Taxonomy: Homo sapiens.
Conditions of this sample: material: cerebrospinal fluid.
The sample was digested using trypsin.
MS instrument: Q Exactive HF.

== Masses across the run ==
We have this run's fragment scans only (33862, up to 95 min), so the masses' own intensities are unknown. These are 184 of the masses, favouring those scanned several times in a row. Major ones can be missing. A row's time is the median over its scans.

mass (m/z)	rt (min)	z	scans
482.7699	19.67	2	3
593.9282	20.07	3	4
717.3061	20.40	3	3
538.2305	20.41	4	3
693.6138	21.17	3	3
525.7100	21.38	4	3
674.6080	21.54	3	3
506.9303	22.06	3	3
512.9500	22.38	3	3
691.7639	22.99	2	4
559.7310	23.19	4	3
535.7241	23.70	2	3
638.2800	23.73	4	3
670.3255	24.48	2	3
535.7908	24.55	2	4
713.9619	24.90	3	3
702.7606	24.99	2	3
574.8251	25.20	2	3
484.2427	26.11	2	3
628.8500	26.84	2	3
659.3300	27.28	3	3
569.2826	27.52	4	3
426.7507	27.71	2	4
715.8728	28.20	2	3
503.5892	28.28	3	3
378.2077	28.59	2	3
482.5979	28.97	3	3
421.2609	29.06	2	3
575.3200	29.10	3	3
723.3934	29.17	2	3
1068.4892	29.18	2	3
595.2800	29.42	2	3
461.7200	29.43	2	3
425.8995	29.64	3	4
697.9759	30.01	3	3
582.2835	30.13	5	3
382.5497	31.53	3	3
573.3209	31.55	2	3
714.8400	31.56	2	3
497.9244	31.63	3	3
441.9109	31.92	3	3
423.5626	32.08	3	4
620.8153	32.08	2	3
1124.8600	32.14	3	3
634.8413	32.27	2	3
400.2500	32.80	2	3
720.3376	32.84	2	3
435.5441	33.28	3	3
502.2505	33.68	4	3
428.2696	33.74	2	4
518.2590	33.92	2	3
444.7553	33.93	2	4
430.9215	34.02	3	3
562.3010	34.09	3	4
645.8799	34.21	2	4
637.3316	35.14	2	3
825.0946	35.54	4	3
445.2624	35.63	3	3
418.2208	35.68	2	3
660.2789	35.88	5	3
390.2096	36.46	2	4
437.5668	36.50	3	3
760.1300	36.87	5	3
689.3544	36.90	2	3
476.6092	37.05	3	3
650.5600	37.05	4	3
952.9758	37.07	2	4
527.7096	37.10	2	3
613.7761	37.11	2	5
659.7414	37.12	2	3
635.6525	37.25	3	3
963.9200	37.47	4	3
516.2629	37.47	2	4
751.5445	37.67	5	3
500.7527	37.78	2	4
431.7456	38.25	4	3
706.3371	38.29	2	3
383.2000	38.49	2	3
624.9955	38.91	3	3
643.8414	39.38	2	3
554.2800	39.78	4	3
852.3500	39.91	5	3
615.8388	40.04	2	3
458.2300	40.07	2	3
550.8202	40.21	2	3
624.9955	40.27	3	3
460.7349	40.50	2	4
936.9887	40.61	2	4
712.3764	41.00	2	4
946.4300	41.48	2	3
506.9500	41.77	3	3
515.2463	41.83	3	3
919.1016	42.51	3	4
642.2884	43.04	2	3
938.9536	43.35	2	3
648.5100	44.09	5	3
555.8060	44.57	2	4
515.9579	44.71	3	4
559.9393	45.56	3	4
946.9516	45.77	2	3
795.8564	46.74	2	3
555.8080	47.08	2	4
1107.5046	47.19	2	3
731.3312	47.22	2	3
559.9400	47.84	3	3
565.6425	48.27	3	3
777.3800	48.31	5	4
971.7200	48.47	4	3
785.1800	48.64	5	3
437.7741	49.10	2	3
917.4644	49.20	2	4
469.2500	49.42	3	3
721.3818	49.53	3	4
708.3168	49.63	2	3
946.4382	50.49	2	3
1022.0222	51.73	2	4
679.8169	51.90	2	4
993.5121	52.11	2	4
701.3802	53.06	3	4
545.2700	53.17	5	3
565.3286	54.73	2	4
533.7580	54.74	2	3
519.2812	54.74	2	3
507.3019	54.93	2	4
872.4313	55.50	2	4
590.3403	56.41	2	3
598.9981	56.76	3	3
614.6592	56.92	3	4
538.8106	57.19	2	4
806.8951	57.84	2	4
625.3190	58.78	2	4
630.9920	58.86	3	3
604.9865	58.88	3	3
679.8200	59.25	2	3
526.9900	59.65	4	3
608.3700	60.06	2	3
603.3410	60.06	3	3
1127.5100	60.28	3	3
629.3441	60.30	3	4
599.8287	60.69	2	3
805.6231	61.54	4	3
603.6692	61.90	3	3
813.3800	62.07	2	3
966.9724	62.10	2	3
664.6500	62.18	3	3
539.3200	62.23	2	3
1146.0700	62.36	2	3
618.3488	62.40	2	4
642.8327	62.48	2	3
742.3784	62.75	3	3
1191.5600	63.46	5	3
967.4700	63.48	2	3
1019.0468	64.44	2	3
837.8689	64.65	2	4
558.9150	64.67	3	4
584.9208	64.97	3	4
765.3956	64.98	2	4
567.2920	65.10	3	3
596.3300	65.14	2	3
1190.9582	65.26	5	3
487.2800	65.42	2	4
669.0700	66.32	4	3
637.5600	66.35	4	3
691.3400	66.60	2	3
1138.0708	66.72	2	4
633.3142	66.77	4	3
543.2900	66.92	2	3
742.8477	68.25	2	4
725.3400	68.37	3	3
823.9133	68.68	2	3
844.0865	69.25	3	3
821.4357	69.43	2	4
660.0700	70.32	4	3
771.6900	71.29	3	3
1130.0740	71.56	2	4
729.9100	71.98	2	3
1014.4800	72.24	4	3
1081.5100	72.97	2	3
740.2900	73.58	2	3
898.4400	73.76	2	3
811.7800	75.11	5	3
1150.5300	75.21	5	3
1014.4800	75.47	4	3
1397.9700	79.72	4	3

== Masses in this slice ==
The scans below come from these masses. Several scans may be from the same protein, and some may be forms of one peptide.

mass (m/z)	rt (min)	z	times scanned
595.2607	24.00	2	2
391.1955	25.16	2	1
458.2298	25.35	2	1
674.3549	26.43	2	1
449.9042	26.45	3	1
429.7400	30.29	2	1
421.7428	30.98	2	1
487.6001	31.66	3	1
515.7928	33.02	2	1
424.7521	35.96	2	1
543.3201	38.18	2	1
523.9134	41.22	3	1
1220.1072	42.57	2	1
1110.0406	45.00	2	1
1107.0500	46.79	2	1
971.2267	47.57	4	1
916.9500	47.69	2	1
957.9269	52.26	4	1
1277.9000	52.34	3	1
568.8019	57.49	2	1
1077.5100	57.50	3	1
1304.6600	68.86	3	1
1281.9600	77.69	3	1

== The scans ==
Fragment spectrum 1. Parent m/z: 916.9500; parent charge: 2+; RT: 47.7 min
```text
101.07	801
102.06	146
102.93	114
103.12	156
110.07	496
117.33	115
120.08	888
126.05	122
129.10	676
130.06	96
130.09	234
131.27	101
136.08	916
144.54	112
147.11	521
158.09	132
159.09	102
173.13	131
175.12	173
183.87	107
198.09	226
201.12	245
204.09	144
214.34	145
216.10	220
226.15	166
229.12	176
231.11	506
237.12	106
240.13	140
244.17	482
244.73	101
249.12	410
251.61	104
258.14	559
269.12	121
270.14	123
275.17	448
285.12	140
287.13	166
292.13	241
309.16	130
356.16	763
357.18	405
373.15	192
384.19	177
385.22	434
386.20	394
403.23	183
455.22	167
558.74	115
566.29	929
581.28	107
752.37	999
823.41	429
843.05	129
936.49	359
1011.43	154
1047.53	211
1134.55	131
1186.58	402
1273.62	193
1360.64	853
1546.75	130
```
Marked peaks:
y1	147.11
y2	275.17
y3	403.23
y4	566.29
y5	752.37
y6	823.41
y7	936.49
y9	1186.58
y10	1273.62
y11	1360.64
y13	1546.75
b3	287.13
y1-H2O	129.10
y1-NH3	130.09
y2-NH3	258.14
y3-H2O	385.22
y3-NH3	386.20
b3-H2O	269.12
b4-H2O	356.16
b5-H2O	455.22
int SQ-H2O	198.09
int SQ	216.10
int YQ	292.13
imm. Q	101.07
imm. Y	136.08
imm. W	159.09
Hits:
  ASQSVSSSYLAWYQQK: very strong
Source protein: Immunoglobulin kappa variable 3-20 (IGKV3-20, P01619) (or a close relative)

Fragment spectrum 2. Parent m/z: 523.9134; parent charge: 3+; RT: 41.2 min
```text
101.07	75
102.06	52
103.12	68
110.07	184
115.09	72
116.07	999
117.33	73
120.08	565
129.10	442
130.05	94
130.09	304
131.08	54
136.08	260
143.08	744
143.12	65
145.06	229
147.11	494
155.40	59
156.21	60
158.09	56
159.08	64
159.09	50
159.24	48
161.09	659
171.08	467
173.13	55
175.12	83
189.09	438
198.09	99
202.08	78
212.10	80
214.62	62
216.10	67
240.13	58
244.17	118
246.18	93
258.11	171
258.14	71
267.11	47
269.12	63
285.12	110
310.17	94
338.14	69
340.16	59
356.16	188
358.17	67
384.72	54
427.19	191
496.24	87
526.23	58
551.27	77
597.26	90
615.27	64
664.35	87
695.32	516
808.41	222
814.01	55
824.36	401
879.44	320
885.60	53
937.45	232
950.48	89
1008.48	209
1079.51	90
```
Marked peaks:
y1	147.11
y2	246.18
y5	824.36
y6	937.45
y7	1008.48
y8	1079.51
b2	189.09
y1-H2O	129.10
y1-NH3	130.09
y7-NH3++	496.24
b2-H2O	171.08
b3-H2O	258.11
b8-H2O	615.27
a2	161.09
int GGT-H2O	198.09
int SGG	202.08
int GGT	216.10
Hits:
  STSGGTAALGC[+305.0682]LVK: weak
Source protein: Immunoglobulin gamma-1 heavy chain (P0DOX5) (or a close relative), if the peptide is right

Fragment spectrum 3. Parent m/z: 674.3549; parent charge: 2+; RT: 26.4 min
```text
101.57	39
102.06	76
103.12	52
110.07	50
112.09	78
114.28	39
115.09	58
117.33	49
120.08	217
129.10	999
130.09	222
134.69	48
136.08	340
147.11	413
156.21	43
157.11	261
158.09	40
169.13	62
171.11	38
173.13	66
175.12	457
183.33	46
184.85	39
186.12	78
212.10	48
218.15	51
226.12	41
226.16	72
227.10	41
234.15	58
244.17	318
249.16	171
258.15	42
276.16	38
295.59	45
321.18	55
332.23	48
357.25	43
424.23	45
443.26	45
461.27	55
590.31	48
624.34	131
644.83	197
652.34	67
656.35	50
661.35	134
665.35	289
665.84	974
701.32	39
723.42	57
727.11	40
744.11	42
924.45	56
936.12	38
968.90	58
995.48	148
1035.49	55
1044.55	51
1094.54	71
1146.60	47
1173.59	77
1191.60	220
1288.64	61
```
Marked peaks:
y1	175.12
y8	924.45
y9	995.48
y10	1094.54
y11	1191.60
b6	624.34
b7	723.42
b10	1044.55
b11	1173.59
y1-H2O	157.11
y1-NH3	158.09
prec-H2O++	665.35
prec-NH3++	665.84
imm. E	102.06
imm. R-NH3	112.09
imm. Y	136.08
Hits:
  RPVAAEVYGTER: very strong
Source protein: Lactotransferrin (LTF, P02788)

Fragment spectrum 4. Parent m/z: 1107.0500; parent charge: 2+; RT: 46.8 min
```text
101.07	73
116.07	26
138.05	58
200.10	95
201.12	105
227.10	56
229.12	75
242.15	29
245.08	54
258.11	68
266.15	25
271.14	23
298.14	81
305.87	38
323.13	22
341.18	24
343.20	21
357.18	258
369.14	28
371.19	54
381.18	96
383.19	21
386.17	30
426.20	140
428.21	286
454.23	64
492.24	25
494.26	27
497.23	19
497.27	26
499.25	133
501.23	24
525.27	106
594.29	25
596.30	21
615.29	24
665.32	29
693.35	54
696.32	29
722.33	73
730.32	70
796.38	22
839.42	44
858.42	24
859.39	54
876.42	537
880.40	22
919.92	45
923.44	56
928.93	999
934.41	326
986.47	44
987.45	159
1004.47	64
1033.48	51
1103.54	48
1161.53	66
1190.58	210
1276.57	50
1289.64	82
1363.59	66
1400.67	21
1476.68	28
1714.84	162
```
Marked peaks:
y5	665.32
y7	876.42
y8	1004.47
y9	1103.54
y10	1190.58
y11	1289.64
y15	1714.84
b2	229.12
b3	357.18
b4	428.21
b5	499.25
b6	596.30
b8	796.38
y4-NH3	501.23
y7-H2O	858.42
y7-NH3	859.39
y8-H2O	986.47
y8-NH3	987.45
y12-NH3	1400.67
a2	201.12
int QA	200.10
int PE	227.10
int LQ	242.15
int QAA	271.14
int APE	298.14
int PEAQ	426.20
int PEAQV	525.27
int PNFQQ	615.29
int PNFQQD	730.32
imm. Q	101.07
Hits:
  DLQAAPEAQVSVQPNFQQDK: very strong
Source protein: Prostaglandin-H2 D-isomerase (PTGDS, P41222)

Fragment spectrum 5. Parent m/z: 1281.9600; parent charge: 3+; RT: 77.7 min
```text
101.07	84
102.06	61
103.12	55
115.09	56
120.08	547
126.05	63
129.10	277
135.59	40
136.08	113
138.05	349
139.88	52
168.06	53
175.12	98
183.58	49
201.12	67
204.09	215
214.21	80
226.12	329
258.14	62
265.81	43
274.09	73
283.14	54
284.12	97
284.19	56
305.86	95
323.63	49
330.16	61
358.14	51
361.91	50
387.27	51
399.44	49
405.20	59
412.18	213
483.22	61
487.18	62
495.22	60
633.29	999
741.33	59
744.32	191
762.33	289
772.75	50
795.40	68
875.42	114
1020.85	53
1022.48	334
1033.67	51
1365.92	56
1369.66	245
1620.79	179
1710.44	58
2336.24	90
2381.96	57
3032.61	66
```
Marked peaks:
y3	405.20
y5	633.29
y6	762.33
y7	875.42
y8	1022.48
y11	1369.66
b3	283.14
b4	412.18
b5	483.22
b15	1620.79
y1-H2O	129.10
y2-H2O	258.14
y6-H2O	744.32
int IS	201.12
int PQ	226.12
int DLT	330.16
int EPM	358.14
int EPME	487.18
imm. Q	101.07
imm. E	102.06
imm. F	120.08
Hits:
  GPQEAFPVHLDLTTNPQGETLDISFLFLEPMEEK isolated at M+1: moderate
  GPQEAFPVHLDLTTNPQ(deam)GETLDISFLFLEPMEEK: very weak
Source protein: Fetuin-B (FETUB, Q9UGM5)

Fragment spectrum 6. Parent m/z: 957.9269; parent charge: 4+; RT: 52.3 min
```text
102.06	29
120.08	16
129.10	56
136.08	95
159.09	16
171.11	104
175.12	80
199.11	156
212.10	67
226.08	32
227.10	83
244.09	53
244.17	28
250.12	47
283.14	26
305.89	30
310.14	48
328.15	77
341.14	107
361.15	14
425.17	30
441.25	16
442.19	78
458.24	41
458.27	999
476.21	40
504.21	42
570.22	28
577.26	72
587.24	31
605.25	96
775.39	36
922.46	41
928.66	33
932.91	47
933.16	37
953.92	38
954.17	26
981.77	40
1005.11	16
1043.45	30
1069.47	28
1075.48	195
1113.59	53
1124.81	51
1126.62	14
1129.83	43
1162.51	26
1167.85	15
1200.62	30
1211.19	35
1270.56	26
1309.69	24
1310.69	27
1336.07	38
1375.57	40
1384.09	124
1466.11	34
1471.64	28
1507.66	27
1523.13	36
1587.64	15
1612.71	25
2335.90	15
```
Marked peaks:
y1	175.12
y4	458.27
y7	775.39
y8	922.46
y23++	1336.07
y26++	1471.64
y27+++	1005.11
y29++	1612.71
y29+++	1075.48
y30+++	1129.83
y31+++	1167.85
b2	199.11
b3	328.15
b4	442.19
b5	605.25
y4-NH3	441.25
b3-H2O	310.14
b4-NH3	425.17
b5-H2O	587.24
a2	171.11
a5	577.26
int PN	212.10
int EN-H2O	226.08
int PE	227.10
int EN	244.09
int PNA	283.14
int PEN	341.14
int LTM[+15.9949]N	476.21
int PENY	504.21
imm. E	102.06
imm. F	120.08
imm. Y	136.08
imm. W	159.09
Hits:
  TPENYPNAGLTM[+15.9949]NYCRNPDAD[-18.0106]KGPWCFTTDPSVR: very weak
  TPENYPNAGLTM[+15.9949]NYCRNPD[-18.0106]ADKGPWCFTTDPSVR: very weak
  TPENYPNAGLTMNYCRNPD[-18.0106]ADKGPW[+15.9949]CFTTDPSVR: very weak
  TPENYPNAGLTMNYCRNPD[-18.0106]ADKGP[+15.9949]WCFTTDPSVR: very weak
Source protein: Plasminogen (PLG, P00747), if the peptide is right

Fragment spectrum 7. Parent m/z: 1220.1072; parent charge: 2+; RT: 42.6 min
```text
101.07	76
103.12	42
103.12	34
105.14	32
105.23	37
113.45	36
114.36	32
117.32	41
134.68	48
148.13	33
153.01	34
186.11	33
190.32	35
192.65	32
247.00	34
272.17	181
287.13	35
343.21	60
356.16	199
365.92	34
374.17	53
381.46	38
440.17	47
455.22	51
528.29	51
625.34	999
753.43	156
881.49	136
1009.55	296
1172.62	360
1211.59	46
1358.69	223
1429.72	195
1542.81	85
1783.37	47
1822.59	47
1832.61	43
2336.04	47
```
Compared with scan 1, this peptide measures about 606.31 Da heavier. Recurring here: that scan's b3. Moved by the same mass: that scan's y1 to 753.43 (y7 here), y2 to 881.49 (y8 here), y3 to 1009.55 (y9 here), y4 to 1172.62 (y10 here), y5 to 1358.69 (y11 here).
Marked peaks:
y2	272.17
y3	343.21
y5	528.29
y6	625.34
y7	753.43
y8	881.49
y9	1009.55
y10	1172.62
y11	1358.69
y12	1429.72
y13	1542.81
b3	287.13
b4	374.17
b4-H2O	356.16
b5-H2O	455.22
prec-NH3++	1211.59
imm. Q	101.07
Hits:
  ASQSVSSSYLAWYQQKPGQAPR: very strong
Source protein: Immunoglobulin kappa variable 3-20 (IGKV3-20, P01619)

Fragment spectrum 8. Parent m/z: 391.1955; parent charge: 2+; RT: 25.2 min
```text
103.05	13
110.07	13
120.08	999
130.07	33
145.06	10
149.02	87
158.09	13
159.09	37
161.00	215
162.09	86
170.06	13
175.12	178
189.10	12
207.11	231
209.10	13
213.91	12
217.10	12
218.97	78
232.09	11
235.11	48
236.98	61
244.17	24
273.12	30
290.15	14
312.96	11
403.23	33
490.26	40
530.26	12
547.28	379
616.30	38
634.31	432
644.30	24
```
Marked peaks:
y1	175.12
y2	290.15
y3	403.23
y4	490.26
y5	547.28
y6	634.31
b2	235.11
y1-NH3	158.09
y2-NH3	273.12
y5-NH3	530.26
y6-H2O	616.30
b2-H2O	217.10
a2	207.11
int SG	145.06
int SGS	232.09
imm. F	120.08
Hits:
  FSGSLDR: very strong
Source protein: Isoform 2 of Protocadherin gamma-C5 (PCDHGC5, Q9Y5F6-2)

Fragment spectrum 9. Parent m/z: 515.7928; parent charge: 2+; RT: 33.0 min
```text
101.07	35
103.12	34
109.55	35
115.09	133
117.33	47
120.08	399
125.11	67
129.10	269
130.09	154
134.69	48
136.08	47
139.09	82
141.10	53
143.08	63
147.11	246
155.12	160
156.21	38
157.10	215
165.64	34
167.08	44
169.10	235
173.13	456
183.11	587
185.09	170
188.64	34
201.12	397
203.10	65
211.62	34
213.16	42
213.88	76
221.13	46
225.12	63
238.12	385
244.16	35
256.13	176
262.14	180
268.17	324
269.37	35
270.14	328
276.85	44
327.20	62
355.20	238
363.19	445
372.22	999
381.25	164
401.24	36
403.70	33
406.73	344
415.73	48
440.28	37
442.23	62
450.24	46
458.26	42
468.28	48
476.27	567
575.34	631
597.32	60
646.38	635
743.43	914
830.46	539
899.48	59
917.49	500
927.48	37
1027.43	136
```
Marked peaks:
y1	147.11
y2	262.14
y3	363.19
y4	476.27
y5	575.34
y6	646.38
y7	743.43
y7++	372.22
y8	830.46
y8++	415.73
y9	917.49
b2	201.12
y1-H2O	129.10
y1-NH3	130.09
y4-H2O	458.26
y8-H2O++	406.73
y9-H2O	899.48
y9-H2O++	450.24
b2-H2O	183.11
b3-H2O	270.14
a2	173.13
int PA-CO	141.10
int SP-CO	157.10
int SP-H2O	167.08
int PA	169.10
int SP	185.09
int VI	213.16
int SPA-H2O	238.12
int SPA	256.13
int PAV	268.17
int SPAV	355.20
int PAVI	381.25
int PAVITD	597.32
Hits:
  LSSPAVITDK: very strong
Source protein: Plasminogen (PLG, P00747)

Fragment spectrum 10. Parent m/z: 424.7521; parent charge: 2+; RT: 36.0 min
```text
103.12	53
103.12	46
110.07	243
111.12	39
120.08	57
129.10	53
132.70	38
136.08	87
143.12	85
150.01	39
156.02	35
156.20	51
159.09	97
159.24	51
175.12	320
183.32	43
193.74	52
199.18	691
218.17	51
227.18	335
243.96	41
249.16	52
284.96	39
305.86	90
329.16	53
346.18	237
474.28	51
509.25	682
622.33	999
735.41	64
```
Marked peaks:
y1	175.12
y3	346.18
y4	509.25
y5	622.33
y6	735.41
b2	227.18
y3-NH3	329.16
a2	199.18
imm. Y	136.08
Hits:
  LLLYNGR: very strong
Source protein: Cadherin EGF LAG seven-pass G-type receptor 2 (CELSR2, Q9HCU4) (or a close relative)

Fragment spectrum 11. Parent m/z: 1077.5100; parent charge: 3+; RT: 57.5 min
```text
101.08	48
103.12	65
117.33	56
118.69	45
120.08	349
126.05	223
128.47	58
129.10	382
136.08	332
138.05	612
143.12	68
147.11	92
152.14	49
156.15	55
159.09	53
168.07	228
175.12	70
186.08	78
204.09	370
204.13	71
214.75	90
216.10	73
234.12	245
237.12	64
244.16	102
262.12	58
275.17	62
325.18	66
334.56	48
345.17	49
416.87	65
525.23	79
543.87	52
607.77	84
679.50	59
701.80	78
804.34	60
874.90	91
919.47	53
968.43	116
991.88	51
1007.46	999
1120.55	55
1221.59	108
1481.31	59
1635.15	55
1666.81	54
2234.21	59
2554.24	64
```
Marked peaks:
y1	147.11
y2	204.13
y3	275.17
y9	1007.46
y10	1120.55
y11	1221.59
b2	262.12
y1-H2O	129.10
a2	234.12
int ASG	216.10
int PPSQD	525.23
imm. F	120.08
imm. Y	136.08
Hits:
  NFPPSQDASGDLYTTSSQLTLPATQC[+119.0041]LAGK: very weak
Source protein: Immunoglobulin heavy constant alpha 1 (IGHA1, P01876), if the peptide is right

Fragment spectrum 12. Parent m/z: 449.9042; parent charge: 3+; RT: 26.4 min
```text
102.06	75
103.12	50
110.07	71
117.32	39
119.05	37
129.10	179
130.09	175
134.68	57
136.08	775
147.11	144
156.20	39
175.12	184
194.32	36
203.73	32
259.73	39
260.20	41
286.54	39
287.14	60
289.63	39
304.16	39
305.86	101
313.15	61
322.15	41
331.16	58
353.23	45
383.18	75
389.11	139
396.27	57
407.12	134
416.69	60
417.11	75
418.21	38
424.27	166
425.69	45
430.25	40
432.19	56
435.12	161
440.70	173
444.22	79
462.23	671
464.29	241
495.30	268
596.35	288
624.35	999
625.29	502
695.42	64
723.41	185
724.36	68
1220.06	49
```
The same neutral mass as scan 3, at another charge and at about the same time. The peaks in common include that scan's b6, b7 and y1.
Marked peaks:
y1	175.12
y2	304.16
y4	462.23
y5	625.29
y5++	313.15
y6	724.36
b3	353.23
b4	424.27
b5	495.30
b6	624.35
b7	723.41
y2-NH3	287.14
y4-H2O	444.22
a4	396.27
a6	596.35
a7	695.42
imm. E	102.06
imm. Y	136.08
Hits:
  RPVAAEVYGTER: very strong
Source protein: Lactotransferrin (LTF, P02788)

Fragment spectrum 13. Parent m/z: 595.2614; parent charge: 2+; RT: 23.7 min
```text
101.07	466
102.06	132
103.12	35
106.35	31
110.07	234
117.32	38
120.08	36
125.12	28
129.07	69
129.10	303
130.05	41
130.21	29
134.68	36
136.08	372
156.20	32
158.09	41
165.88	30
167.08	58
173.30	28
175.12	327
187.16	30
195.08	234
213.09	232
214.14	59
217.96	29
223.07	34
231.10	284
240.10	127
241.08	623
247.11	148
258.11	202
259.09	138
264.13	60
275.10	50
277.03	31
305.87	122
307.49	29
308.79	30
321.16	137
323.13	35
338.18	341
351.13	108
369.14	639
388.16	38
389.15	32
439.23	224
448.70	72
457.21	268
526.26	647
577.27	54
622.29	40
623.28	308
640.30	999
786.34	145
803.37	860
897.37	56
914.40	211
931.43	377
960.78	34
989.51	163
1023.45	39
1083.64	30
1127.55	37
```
Marked peaks:
y1	175.12
y2	338.18
y3	439.23
y4	526.26
y5	640.30
y6	803.37
y7	931.43
b2	259.09
y1-NH3	158.09
y2-NH3	321.16
y5-H2O	622.29
y5-NH3	623.28
y6-NH3	786.34
y7-NH3	914.40
y7-H2O++	457.21
b2-H2O	241.08
b3-H2O	369.14
a1	102.06
a2	231.10
int EQ-H2O	240.10
int EQ	258.11
imm. Q	101.07
imm. Y	136.08
Hits:
  EEQYNSTYR: very strong
Source protein: Immunoglobulin gamma-1 heavy chain (P0DOX5) (or a close relative)

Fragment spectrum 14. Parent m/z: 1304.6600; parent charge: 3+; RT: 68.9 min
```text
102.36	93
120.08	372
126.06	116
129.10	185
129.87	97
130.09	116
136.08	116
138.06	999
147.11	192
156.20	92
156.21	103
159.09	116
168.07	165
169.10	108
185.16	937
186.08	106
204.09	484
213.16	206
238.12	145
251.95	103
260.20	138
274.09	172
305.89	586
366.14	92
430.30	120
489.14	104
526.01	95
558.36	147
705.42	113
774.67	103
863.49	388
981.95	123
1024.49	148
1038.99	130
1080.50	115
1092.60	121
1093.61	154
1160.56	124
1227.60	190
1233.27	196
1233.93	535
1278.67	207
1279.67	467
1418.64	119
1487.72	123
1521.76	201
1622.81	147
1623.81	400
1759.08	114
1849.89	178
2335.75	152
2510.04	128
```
Marked peaks:
y1	147.11
y2	260.20
y4	430.30
y6	558.36
y7	705.42
y9	863.49
y11	1092.60
y13	1278.67
y15	1521.76
y16	1622.81
y35++	1849.89
b2	213.16
y1-H2O	129.10
y1-NH3	130.09
a2	185.16
imm. F	120.08
imm. Y	136.08
imm. W	159.09
y11 13C	1093.61
y13 13C	1279.67
y16 13C	1623.81
Hits:
  VIPACLPSPNYVVADRTECFITGWGETQGTFGAGLLK isolated at M+1: strong
Source protein: Plasminogen (PLG, P00747)

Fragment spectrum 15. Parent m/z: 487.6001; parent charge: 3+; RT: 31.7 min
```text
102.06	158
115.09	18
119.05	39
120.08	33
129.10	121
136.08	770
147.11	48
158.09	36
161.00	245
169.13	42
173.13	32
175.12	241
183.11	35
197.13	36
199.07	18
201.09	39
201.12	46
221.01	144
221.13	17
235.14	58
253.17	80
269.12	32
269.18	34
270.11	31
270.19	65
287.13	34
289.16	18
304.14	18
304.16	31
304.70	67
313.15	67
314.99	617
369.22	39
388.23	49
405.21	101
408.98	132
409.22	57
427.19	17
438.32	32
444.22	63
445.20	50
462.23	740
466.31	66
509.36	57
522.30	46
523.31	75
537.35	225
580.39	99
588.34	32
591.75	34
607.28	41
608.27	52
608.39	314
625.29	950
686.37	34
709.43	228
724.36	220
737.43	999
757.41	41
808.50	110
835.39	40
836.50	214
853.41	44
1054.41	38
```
Against scan 3, this peptide measures about 113.08 Da heavier. Recurring here: that scan's y1. Shifted by that mass: scan 3's b6 to 737.43 (b7 here), b7 to 836.50 (b8 here).
Marked peaks:
y1	175.12
y2	304.16
y3	405.21
y4	462.23
y5	625.29
y5++	313.15
y6	724.36
y7	853.41
b2	270.19
b4	466.31
b5	537.35
b5++	269.18
b6	608.39
b6++	304.70
b7	737.43
b7++	369.22
b8	836.50
y1-NH3	158.09
y2-NH3	287.13
y4-H2O	444.22
y4-NH3	445.20
y5-H2O	607.28
y5-NH3	608.27
y5-H2O++	304.14
y7-H2O	835.39
b2-NH3	253.17
a4	438.32
a5	509.36
a6	580.39
a7	709.43
a8	808.50
int PV-CO	169.13
int PV	197.13
int AE	201.09
imm. E	102.06
imm. Y	136.08
Hits:
  LRPVAAEVYGTER: very strong
Source protein: Lactotransferrin (LTF, P02788)

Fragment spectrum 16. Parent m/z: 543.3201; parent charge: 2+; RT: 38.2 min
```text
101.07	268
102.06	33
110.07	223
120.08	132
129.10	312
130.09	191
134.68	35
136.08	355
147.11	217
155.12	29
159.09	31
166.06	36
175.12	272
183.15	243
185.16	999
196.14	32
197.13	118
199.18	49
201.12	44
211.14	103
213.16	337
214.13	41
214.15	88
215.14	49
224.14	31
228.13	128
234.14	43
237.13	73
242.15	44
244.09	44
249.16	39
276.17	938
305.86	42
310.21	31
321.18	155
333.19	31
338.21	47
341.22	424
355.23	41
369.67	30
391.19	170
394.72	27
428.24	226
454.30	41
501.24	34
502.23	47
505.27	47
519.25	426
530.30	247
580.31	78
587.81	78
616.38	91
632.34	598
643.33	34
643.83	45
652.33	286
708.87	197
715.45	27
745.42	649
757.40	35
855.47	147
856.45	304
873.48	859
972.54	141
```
Marked peaks:
y1	175.12
y2	276.17
y3	391.19
y4	519.25
y5	632.34
y6	745.42
y7	873.48
y8	972.54
b2	213.16
b3	341.22
b4	454.30
y4-H2O	501.24
y4-NH3	502.23
y7-H2O	855.47
y7-NH3	856.45
y7-H2O++	428.24
a2	185.16
int QL-CO	214.15
int VQ	228.13
int QL	242.15
int QD	244.09
int QLI	355.23
imm. Q	101.07
Hits:
  IVQLIQDTR: very strong
Source protein: Carboxypeptidase N catalytic chain (CPN1, P15169)

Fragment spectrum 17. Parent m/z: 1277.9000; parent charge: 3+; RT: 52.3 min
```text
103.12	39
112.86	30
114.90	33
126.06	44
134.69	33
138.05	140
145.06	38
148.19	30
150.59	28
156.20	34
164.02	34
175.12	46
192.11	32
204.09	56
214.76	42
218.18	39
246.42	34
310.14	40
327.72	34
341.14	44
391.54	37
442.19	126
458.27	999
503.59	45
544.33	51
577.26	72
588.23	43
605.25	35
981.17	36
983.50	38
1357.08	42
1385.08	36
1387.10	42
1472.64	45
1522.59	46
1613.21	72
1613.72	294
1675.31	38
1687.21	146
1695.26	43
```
Marked peaks:
y1	175.12
y4	458.27
y26++	1472.64
y29++	1613.72
y30++	1695.26
b4	442.19
b5	605.25
b30++	1687.21
b3-H2O	310.14
b5-NH3	588.23
a5	577.26
int PEN	341.14
Hits:
  TPENYPNAGLTMNYCRNPDADKGPWCFTTDPSVR isolated at M+1: weak
Source protein: Plasminogen (PLG, P00747), if the peptide is right

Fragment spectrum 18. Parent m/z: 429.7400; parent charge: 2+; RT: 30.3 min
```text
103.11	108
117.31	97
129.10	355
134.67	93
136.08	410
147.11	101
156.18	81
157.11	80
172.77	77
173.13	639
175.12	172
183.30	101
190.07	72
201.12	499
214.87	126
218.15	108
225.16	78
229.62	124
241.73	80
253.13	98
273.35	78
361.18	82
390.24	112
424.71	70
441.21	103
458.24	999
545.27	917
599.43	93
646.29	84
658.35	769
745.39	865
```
Marked peaks:
y1	175.12
y3	361.18
y4	458.24
y4++	229.62
y5	545.27
y6	658.35
y7	745.39
b2	201.12
y1-H2O	157.11
y4-NH3	441.21
a2	173.13
Hits:
  LSLSPGER: very strong
Source protein: Immunoglobulin kappa variable 3-20 (IGKV3-20, P01619) (or a close relative)

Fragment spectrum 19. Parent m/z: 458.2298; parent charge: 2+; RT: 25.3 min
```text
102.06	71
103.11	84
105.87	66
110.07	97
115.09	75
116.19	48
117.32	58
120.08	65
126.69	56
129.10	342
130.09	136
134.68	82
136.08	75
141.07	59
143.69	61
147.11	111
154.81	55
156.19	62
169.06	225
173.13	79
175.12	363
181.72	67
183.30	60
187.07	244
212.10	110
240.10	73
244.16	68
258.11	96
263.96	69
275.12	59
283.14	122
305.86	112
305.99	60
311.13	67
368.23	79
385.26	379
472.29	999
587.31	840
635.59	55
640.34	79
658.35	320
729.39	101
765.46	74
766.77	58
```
Marked peaks:
y1	175.12
y3	385.26
y4	472.29
y5	587.31
y6	658.35
y7	729.39
b2	187.07
b3	258.11
y3-NH3	368.23
y6-H2O	640.34
b2-H2O	169.06
b3-H2O	240.10
b4-H2O	311.13
a1	102.06
Hits:
  EGAADSPLR: very strong
Source protein: Leukocyte immunoglobulin-like receptor subfamily A member 3 (LILRA3, Q8N6C8)

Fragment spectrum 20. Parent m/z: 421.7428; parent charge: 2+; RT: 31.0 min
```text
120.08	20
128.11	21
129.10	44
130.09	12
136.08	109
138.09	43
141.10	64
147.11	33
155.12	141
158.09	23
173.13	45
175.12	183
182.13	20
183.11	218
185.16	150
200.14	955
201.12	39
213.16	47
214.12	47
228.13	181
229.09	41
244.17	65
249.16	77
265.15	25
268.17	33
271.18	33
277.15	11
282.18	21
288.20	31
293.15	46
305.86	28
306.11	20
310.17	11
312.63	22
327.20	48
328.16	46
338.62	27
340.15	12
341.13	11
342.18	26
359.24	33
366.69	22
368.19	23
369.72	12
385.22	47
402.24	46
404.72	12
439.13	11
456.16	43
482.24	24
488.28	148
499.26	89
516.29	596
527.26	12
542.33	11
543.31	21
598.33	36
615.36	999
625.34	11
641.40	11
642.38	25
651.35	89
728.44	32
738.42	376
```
Marked peaks:
y1	175.12
y2	288.20
y3	402.24
y4	516.29
y5	615.36
y6	728.44
b2	228.13
b3	327.20
y1-NH3	158.09
y2-NH3	271.18
y3-NH3	385.22
y4-NH3	499.26
y5-NH3	598.33
b3-NH3	310.17
b6-NH3	651.35
a2	200.14
int LV-CO	185.16
int LV	213.16
int VN	214.12
int NN	229.09
int VNN	328.16
int NNL	342.18
Hits:
  NLVNNLR: strong
Source protein: Myeloid cell nuclear differentiation antigen (MNDA, P41218)

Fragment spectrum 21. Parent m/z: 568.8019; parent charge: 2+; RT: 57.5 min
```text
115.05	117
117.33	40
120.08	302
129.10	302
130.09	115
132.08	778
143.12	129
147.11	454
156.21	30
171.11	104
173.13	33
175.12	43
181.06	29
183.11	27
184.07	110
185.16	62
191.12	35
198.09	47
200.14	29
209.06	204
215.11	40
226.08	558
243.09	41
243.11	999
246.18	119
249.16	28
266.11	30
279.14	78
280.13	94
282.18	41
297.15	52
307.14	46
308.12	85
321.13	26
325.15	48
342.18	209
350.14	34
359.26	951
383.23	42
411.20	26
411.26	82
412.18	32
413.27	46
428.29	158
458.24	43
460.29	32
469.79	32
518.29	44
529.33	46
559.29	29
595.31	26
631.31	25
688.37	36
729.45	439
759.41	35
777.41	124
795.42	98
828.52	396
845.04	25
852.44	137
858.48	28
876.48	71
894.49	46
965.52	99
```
Marked peaks:
y1	147.11
y2	246.18
y3	359.26
y5	595.31
y7	795.42
y8	894.49
b2	243.11
b3	342.18
y1-H2O	129.10
y1-NH3	130.09
y7-H2O	777.41
y8-H2O	876.48
b2-NH3	226.08
b3-NH3	325.15
b4-H2O	411.20
b4-NH3	412.18
a2	215.11
int LTC[+31.9898]	350.14
Hits:
  NQVSLTC[+31.9898]LVK: weak
Source protein: Immunoglobulin gamma-1 heavy chain (P0DOX5) (or a close relative), if the peptide is right

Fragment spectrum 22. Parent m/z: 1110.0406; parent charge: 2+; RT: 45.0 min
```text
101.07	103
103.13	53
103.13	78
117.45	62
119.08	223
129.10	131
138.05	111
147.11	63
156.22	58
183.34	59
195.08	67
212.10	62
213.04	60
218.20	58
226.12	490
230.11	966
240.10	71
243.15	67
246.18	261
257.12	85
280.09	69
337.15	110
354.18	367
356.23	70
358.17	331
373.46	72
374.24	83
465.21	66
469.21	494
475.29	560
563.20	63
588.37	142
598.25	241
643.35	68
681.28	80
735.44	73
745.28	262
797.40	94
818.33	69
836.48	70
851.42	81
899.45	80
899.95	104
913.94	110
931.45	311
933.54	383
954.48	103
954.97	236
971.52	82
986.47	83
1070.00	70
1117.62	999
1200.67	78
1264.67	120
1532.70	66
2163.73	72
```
Marked peaks:
y1	147.11
y2	246.18
y3	374.24
y4	475.29
y5	588.37
y6	735.44
y8	933.54
y10	1117.62
y11	1264.67
y16++	931.45
b2	230.11
b3	358.17
y1-H2O	129.10
y3-H2O	356.23
y16-CH4SO++	899.45
y17-H2O++	986.47
b2-H2O	212.10
int QP	226.12
int QQ	257.12
int QQP	354.18
int PQQD	469.21
int PQQDE	598.25
int PSPTFL	643.35
int PQQDEM(ox)	745.28
imm. Q	101.07
y16-CH4SO++ 13C	899.95
Hits:
  TQQPQQDEM(ox)PSPTFLTQVK: very strong
Source protein: Apolipoprotein C-II (APOC2, P02655)

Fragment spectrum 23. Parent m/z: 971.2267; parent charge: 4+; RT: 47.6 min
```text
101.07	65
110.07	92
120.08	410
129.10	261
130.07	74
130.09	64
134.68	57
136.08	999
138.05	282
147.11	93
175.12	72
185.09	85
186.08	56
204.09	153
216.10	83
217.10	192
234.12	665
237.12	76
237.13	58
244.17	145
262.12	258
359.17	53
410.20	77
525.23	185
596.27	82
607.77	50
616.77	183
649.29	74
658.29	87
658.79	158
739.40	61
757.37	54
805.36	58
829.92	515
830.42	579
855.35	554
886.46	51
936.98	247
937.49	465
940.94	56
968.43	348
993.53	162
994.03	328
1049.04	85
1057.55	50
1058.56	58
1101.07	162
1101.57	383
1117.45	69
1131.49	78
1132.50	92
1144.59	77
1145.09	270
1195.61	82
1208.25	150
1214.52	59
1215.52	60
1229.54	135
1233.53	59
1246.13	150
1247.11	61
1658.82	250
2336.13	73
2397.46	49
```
Marked peaks:
y1	147.11
y16	1658.82
y16++	829.92
y17++	886.46
y18++	936.98
y19++	993.53
y20++	1057.55
y21++	1101.07
y22++	1144.59
b2	262.12
b3	359.17
b12	1229.54
y1-H2O	129.10
y1-NH3	130.09
y20-NH3++	1049.04
a2	234.12
int ASG	216.10
int PPSQ	410.20
int PPSQD	525.23
int PPSQDA	596.27
imm. Q	101.07
imm. H	110.07
imm. F	120.08
imm. Y	136.08
y16++ 13C	830.42
y18++ 13C	937.49
y19++ 13C	994.03
y21++ 13C	1101.57
Hits:
  NFPPSQDASGDLYTTSSQLTLP[+15.9949]ATQCLAGKSVTCHVK: very weak
  NFPPSQDASGDLYTTSSQLTLPATQCLAGKSVTCH[+15.9949]VK: very weak
Source protein: Immunoglobulin heavy constant alpha 1 (IGHA1, P01876), if the peptide is right

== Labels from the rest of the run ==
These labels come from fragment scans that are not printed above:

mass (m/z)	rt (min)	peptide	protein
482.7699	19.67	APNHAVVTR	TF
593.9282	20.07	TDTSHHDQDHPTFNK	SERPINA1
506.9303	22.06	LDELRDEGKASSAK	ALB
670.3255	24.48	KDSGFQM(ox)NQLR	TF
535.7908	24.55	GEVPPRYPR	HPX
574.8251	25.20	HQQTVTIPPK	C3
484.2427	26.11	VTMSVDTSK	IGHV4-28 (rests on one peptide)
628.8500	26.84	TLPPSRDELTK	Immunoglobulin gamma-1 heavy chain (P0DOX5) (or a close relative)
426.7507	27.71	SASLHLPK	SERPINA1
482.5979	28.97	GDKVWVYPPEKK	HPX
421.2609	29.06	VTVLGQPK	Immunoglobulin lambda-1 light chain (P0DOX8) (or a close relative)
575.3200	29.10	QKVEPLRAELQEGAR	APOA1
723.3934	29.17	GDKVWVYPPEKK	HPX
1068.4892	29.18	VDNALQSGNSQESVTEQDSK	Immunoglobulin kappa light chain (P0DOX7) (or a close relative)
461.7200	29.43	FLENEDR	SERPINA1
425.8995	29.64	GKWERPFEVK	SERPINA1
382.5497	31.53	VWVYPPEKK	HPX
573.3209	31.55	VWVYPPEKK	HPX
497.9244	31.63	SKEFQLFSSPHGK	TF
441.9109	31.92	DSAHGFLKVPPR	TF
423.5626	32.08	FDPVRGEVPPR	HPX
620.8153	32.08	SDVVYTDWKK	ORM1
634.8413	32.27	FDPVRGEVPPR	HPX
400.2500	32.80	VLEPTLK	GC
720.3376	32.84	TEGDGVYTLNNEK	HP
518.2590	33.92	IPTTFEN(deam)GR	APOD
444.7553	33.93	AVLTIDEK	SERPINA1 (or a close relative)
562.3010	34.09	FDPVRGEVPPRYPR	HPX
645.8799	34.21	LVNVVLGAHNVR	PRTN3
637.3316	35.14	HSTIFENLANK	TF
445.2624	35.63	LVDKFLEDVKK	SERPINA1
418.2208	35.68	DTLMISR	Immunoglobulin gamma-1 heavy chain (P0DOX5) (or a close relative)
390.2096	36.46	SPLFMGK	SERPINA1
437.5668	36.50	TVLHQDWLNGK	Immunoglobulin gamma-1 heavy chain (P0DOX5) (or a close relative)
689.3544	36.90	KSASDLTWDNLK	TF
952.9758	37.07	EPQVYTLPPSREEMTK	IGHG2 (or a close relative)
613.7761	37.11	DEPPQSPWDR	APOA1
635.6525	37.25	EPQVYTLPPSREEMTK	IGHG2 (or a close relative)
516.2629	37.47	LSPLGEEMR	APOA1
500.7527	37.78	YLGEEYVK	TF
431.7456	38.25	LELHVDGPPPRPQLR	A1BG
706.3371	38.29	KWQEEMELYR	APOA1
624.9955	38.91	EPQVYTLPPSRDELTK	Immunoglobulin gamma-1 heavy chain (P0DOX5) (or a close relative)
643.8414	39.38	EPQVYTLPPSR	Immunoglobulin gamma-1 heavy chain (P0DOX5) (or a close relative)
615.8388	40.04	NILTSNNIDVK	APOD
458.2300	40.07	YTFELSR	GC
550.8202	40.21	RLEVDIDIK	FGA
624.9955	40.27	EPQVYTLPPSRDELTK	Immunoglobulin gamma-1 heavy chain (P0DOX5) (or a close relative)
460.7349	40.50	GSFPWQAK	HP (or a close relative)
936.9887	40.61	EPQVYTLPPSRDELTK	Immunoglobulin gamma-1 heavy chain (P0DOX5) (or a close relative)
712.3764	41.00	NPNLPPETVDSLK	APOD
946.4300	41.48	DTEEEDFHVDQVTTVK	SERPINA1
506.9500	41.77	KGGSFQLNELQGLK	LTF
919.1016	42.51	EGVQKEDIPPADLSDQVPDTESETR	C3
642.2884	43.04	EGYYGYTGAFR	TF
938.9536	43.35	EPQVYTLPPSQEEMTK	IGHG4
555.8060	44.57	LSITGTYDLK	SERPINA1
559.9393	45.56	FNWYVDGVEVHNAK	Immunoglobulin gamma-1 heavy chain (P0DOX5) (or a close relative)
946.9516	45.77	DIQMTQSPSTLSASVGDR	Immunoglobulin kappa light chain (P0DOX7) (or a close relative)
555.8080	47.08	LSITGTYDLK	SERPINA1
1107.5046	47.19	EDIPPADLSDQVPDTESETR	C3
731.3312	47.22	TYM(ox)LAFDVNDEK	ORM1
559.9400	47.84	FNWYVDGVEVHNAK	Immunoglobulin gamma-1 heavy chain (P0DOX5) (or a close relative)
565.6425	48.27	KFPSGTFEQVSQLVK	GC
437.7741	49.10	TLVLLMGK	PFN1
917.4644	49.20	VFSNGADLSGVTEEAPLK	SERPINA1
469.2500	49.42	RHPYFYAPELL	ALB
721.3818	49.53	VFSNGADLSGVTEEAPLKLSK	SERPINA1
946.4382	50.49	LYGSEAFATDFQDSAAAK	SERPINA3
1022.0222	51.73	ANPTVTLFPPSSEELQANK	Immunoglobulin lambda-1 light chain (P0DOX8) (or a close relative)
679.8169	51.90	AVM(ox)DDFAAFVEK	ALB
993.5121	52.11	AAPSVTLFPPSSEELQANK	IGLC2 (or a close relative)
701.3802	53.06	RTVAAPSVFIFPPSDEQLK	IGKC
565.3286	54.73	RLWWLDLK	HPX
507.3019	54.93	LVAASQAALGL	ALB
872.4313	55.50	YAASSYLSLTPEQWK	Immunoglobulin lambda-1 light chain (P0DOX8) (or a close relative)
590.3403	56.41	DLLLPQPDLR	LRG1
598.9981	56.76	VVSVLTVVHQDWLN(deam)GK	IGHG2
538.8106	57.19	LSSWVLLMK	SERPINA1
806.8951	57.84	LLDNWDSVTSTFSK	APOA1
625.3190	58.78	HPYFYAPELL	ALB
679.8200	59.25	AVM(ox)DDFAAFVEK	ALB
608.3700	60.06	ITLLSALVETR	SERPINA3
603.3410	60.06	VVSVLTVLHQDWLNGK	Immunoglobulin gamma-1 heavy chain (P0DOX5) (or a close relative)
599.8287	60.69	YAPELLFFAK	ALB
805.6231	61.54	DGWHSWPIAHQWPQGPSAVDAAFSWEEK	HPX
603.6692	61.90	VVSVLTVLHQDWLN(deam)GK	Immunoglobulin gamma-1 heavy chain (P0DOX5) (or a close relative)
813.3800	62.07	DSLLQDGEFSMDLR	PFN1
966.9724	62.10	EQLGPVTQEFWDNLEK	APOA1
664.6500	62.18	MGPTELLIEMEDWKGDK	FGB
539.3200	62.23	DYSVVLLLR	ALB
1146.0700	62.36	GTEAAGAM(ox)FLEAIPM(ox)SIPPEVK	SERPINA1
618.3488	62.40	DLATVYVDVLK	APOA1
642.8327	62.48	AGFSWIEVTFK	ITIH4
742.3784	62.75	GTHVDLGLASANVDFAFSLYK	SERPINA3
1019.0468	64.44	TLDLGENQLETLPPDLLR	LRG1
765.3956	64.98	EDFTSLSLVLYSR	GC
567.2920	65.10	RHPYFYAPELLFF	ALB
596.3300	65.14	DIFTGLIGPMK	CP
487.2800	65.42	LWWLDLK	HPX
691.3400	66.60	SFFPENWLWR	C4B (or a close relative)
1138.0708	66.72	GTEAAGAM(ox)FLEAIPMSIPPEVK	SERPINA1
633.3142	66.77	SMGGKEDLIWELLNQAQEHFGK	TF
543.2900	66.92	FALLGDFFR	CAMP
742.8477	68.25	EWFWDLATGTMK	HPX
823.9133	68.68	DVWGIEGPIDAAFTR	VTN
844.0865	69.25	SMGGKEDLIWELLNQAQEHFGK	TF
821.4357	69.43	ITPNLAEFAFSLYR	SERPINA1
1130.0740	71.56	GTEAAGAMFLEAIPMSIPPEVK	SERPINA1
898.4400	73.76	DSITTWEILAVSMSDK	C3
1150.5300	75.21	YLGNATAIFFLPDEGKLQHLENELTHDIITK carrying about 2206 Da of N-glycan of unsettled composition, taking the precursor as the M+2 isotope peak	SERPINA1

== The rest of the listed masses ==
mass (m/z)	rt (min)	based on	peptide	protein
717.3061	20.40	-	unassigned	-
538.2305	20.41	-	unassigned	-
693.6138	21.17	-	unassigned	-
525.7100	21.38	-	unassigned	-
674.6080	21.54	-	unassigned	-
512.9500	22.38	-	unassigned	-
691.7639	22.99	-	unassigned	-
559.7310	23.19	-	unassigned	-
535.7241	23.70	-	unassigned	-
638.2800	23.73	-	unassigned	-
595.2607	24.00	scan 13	EEQYNSTYR	Immunoglobulin gamma-1 heavy chain (P0DOX5) (or a close relative)
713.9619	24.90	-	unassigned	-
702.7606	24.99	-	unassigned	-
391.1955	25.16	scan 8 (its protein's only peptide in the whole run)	FSGSLDR	PCDHGC5 (rests on one peptide)
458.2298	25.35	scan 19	EGAADSPLR	LILRA3
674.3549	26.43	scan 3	RPVAAEVYGTER	LTF
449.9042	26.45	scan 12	RPVAAEVYGTER	LTF
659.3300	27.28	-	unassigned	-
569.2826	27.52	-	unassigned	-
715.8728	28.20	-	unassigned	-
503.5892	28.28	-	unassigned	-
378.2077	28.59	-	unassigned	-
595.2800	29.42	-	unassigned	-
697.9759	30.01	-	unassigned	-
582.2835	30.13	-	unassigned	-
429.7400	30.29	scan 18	LSLSPGER	IGKV3-20 (or a close relative)
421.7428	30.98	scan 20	NLVNNLR	MNDA
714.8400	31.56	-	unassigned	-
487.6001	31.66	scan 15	LRPVAAEVYGTER	LTF
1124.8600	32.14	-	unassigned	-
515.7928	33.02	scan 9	LSSPAVITDK	PLG
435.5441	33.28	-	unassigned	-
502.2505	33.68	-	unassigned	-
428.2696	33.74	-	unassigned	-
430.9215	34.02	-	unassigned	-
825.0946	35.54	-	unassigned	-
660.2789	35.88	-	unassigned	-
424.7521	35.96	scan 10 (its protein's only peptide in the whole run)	LLLYNGR	CELSR2 (or a close relative) (rests on one peptide)
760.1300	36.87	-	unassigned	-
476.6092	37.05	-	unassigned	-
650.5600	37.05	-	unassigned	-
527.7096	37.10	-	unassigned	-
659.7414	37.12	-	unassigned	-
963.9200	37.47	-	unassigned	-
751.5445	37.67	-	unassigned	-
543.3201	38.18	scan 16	IVQLIQDTR	CPN1
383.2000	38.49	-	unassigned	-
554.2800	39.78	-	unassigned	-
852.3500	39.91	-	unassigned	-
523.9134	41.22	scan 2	STSGGTAALGC[+305.0682]LVK (only a guess)	Immunoglobulin gamma-1 heavy chain (P0DOX5) (or a close relative), if the peptide is right
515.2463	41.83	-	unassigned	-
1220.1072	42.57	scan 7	ASQSVSSSYLAWYQQKPGQAPR	IGKV3-20
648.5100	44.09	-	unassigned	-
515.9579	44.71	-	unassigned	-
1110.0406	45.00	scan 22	TQQPQQDEM(ox)PSPTFLTQVK	APOC2
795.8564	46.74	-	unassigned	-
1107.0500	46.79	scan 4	DLQAAPEAQVSVQPNFQQDK	PTGDS
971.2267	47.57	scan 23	NFPPSQDASGDLYTTSSQLTLP[+15.9949]ATQCLAGKSVTCHVK (only a guess)	IGHA1, if the peptide is right
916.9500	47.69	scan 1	ASQSVSSSYLAWYQQK	IGKV3-20 (or a close relative)
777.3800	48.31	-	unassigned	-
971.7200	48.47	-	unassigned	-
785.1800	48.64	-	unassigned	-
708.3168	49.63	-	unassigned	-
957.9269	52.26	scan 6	TPENYPNAGLTM[+15.9949]NYCRNPDAD[-18.0106]KGPWCFTTDPSVR (only a guess)	PLG, if the peptide is right
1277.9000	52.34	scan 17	TPENYPNAGLTMNYCRNPDADKGPWCFTTDPSVR isolated at M+1 (uncertain)	PLG, if the peptide is right
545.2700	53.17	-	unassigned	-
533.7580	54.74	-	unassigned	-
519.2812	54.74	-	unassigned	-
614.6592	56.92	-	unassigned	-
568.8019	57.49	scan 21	NQVSLTC[+31.9898]LVK (only a guess)	Immunoglobulin gamma-1 heavy chain (P0DOX5) (or a close relative), if the peptide is right
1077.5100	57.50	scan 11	NFPPSQDASGDLYTTSSQLTLPATQC[+119.0041]LAGK (only a guess)	IGHA1, if the peptide is right
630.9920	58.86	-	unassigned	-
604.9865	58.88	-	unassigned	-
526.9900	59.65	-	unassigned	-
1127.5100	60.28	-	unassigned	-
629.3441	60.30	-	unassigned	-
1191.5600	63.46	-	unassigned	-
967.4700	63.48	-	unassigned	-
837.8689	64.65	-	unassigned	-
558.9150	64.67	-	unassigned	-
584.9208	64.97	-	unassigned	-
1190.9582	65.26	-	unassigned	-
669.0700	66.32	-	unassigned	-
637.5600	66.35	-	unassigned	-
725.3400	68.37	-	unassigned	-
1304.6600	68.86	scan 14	VIPACLPSPNYVVADRTECFITGWGETQGTFGAGLLK isolated at M+1	PLG
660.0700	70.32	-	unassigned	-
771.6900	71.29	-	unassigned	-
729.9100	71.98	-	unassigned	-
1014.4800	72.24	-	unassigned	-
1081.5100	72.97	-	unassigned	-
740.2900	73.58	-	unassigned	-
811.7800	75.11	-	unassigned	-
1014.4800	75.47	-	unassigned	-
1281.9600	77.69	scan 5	GPQEAFPVHLDLTTNPQGETLDISFLFLEPMEEK isolated at M+1 (uncertain)	FETUB
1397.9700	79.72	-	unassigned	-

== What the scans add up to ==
- Scans 1, 7 and 18: 3 peptides of Immunoglobulin kappa variable 3-20 (IGKV3-20, P01619). These scans cover residues 31-38 and 45-66 of its 116 residues. 2 of the peptides could also come from a close relative.
- Scans 3, 12 and 15: 2 peptides of Lactotransferrin (LTF, P02788). These scans cover residues 93-105 of its 710 residues.
- Scans 9 and 14: 2 peptides of Plasminogen (PLG, P00747). These scans cover residues 671-717 of its 810 residues. Scans 6 and 17 may belong here too.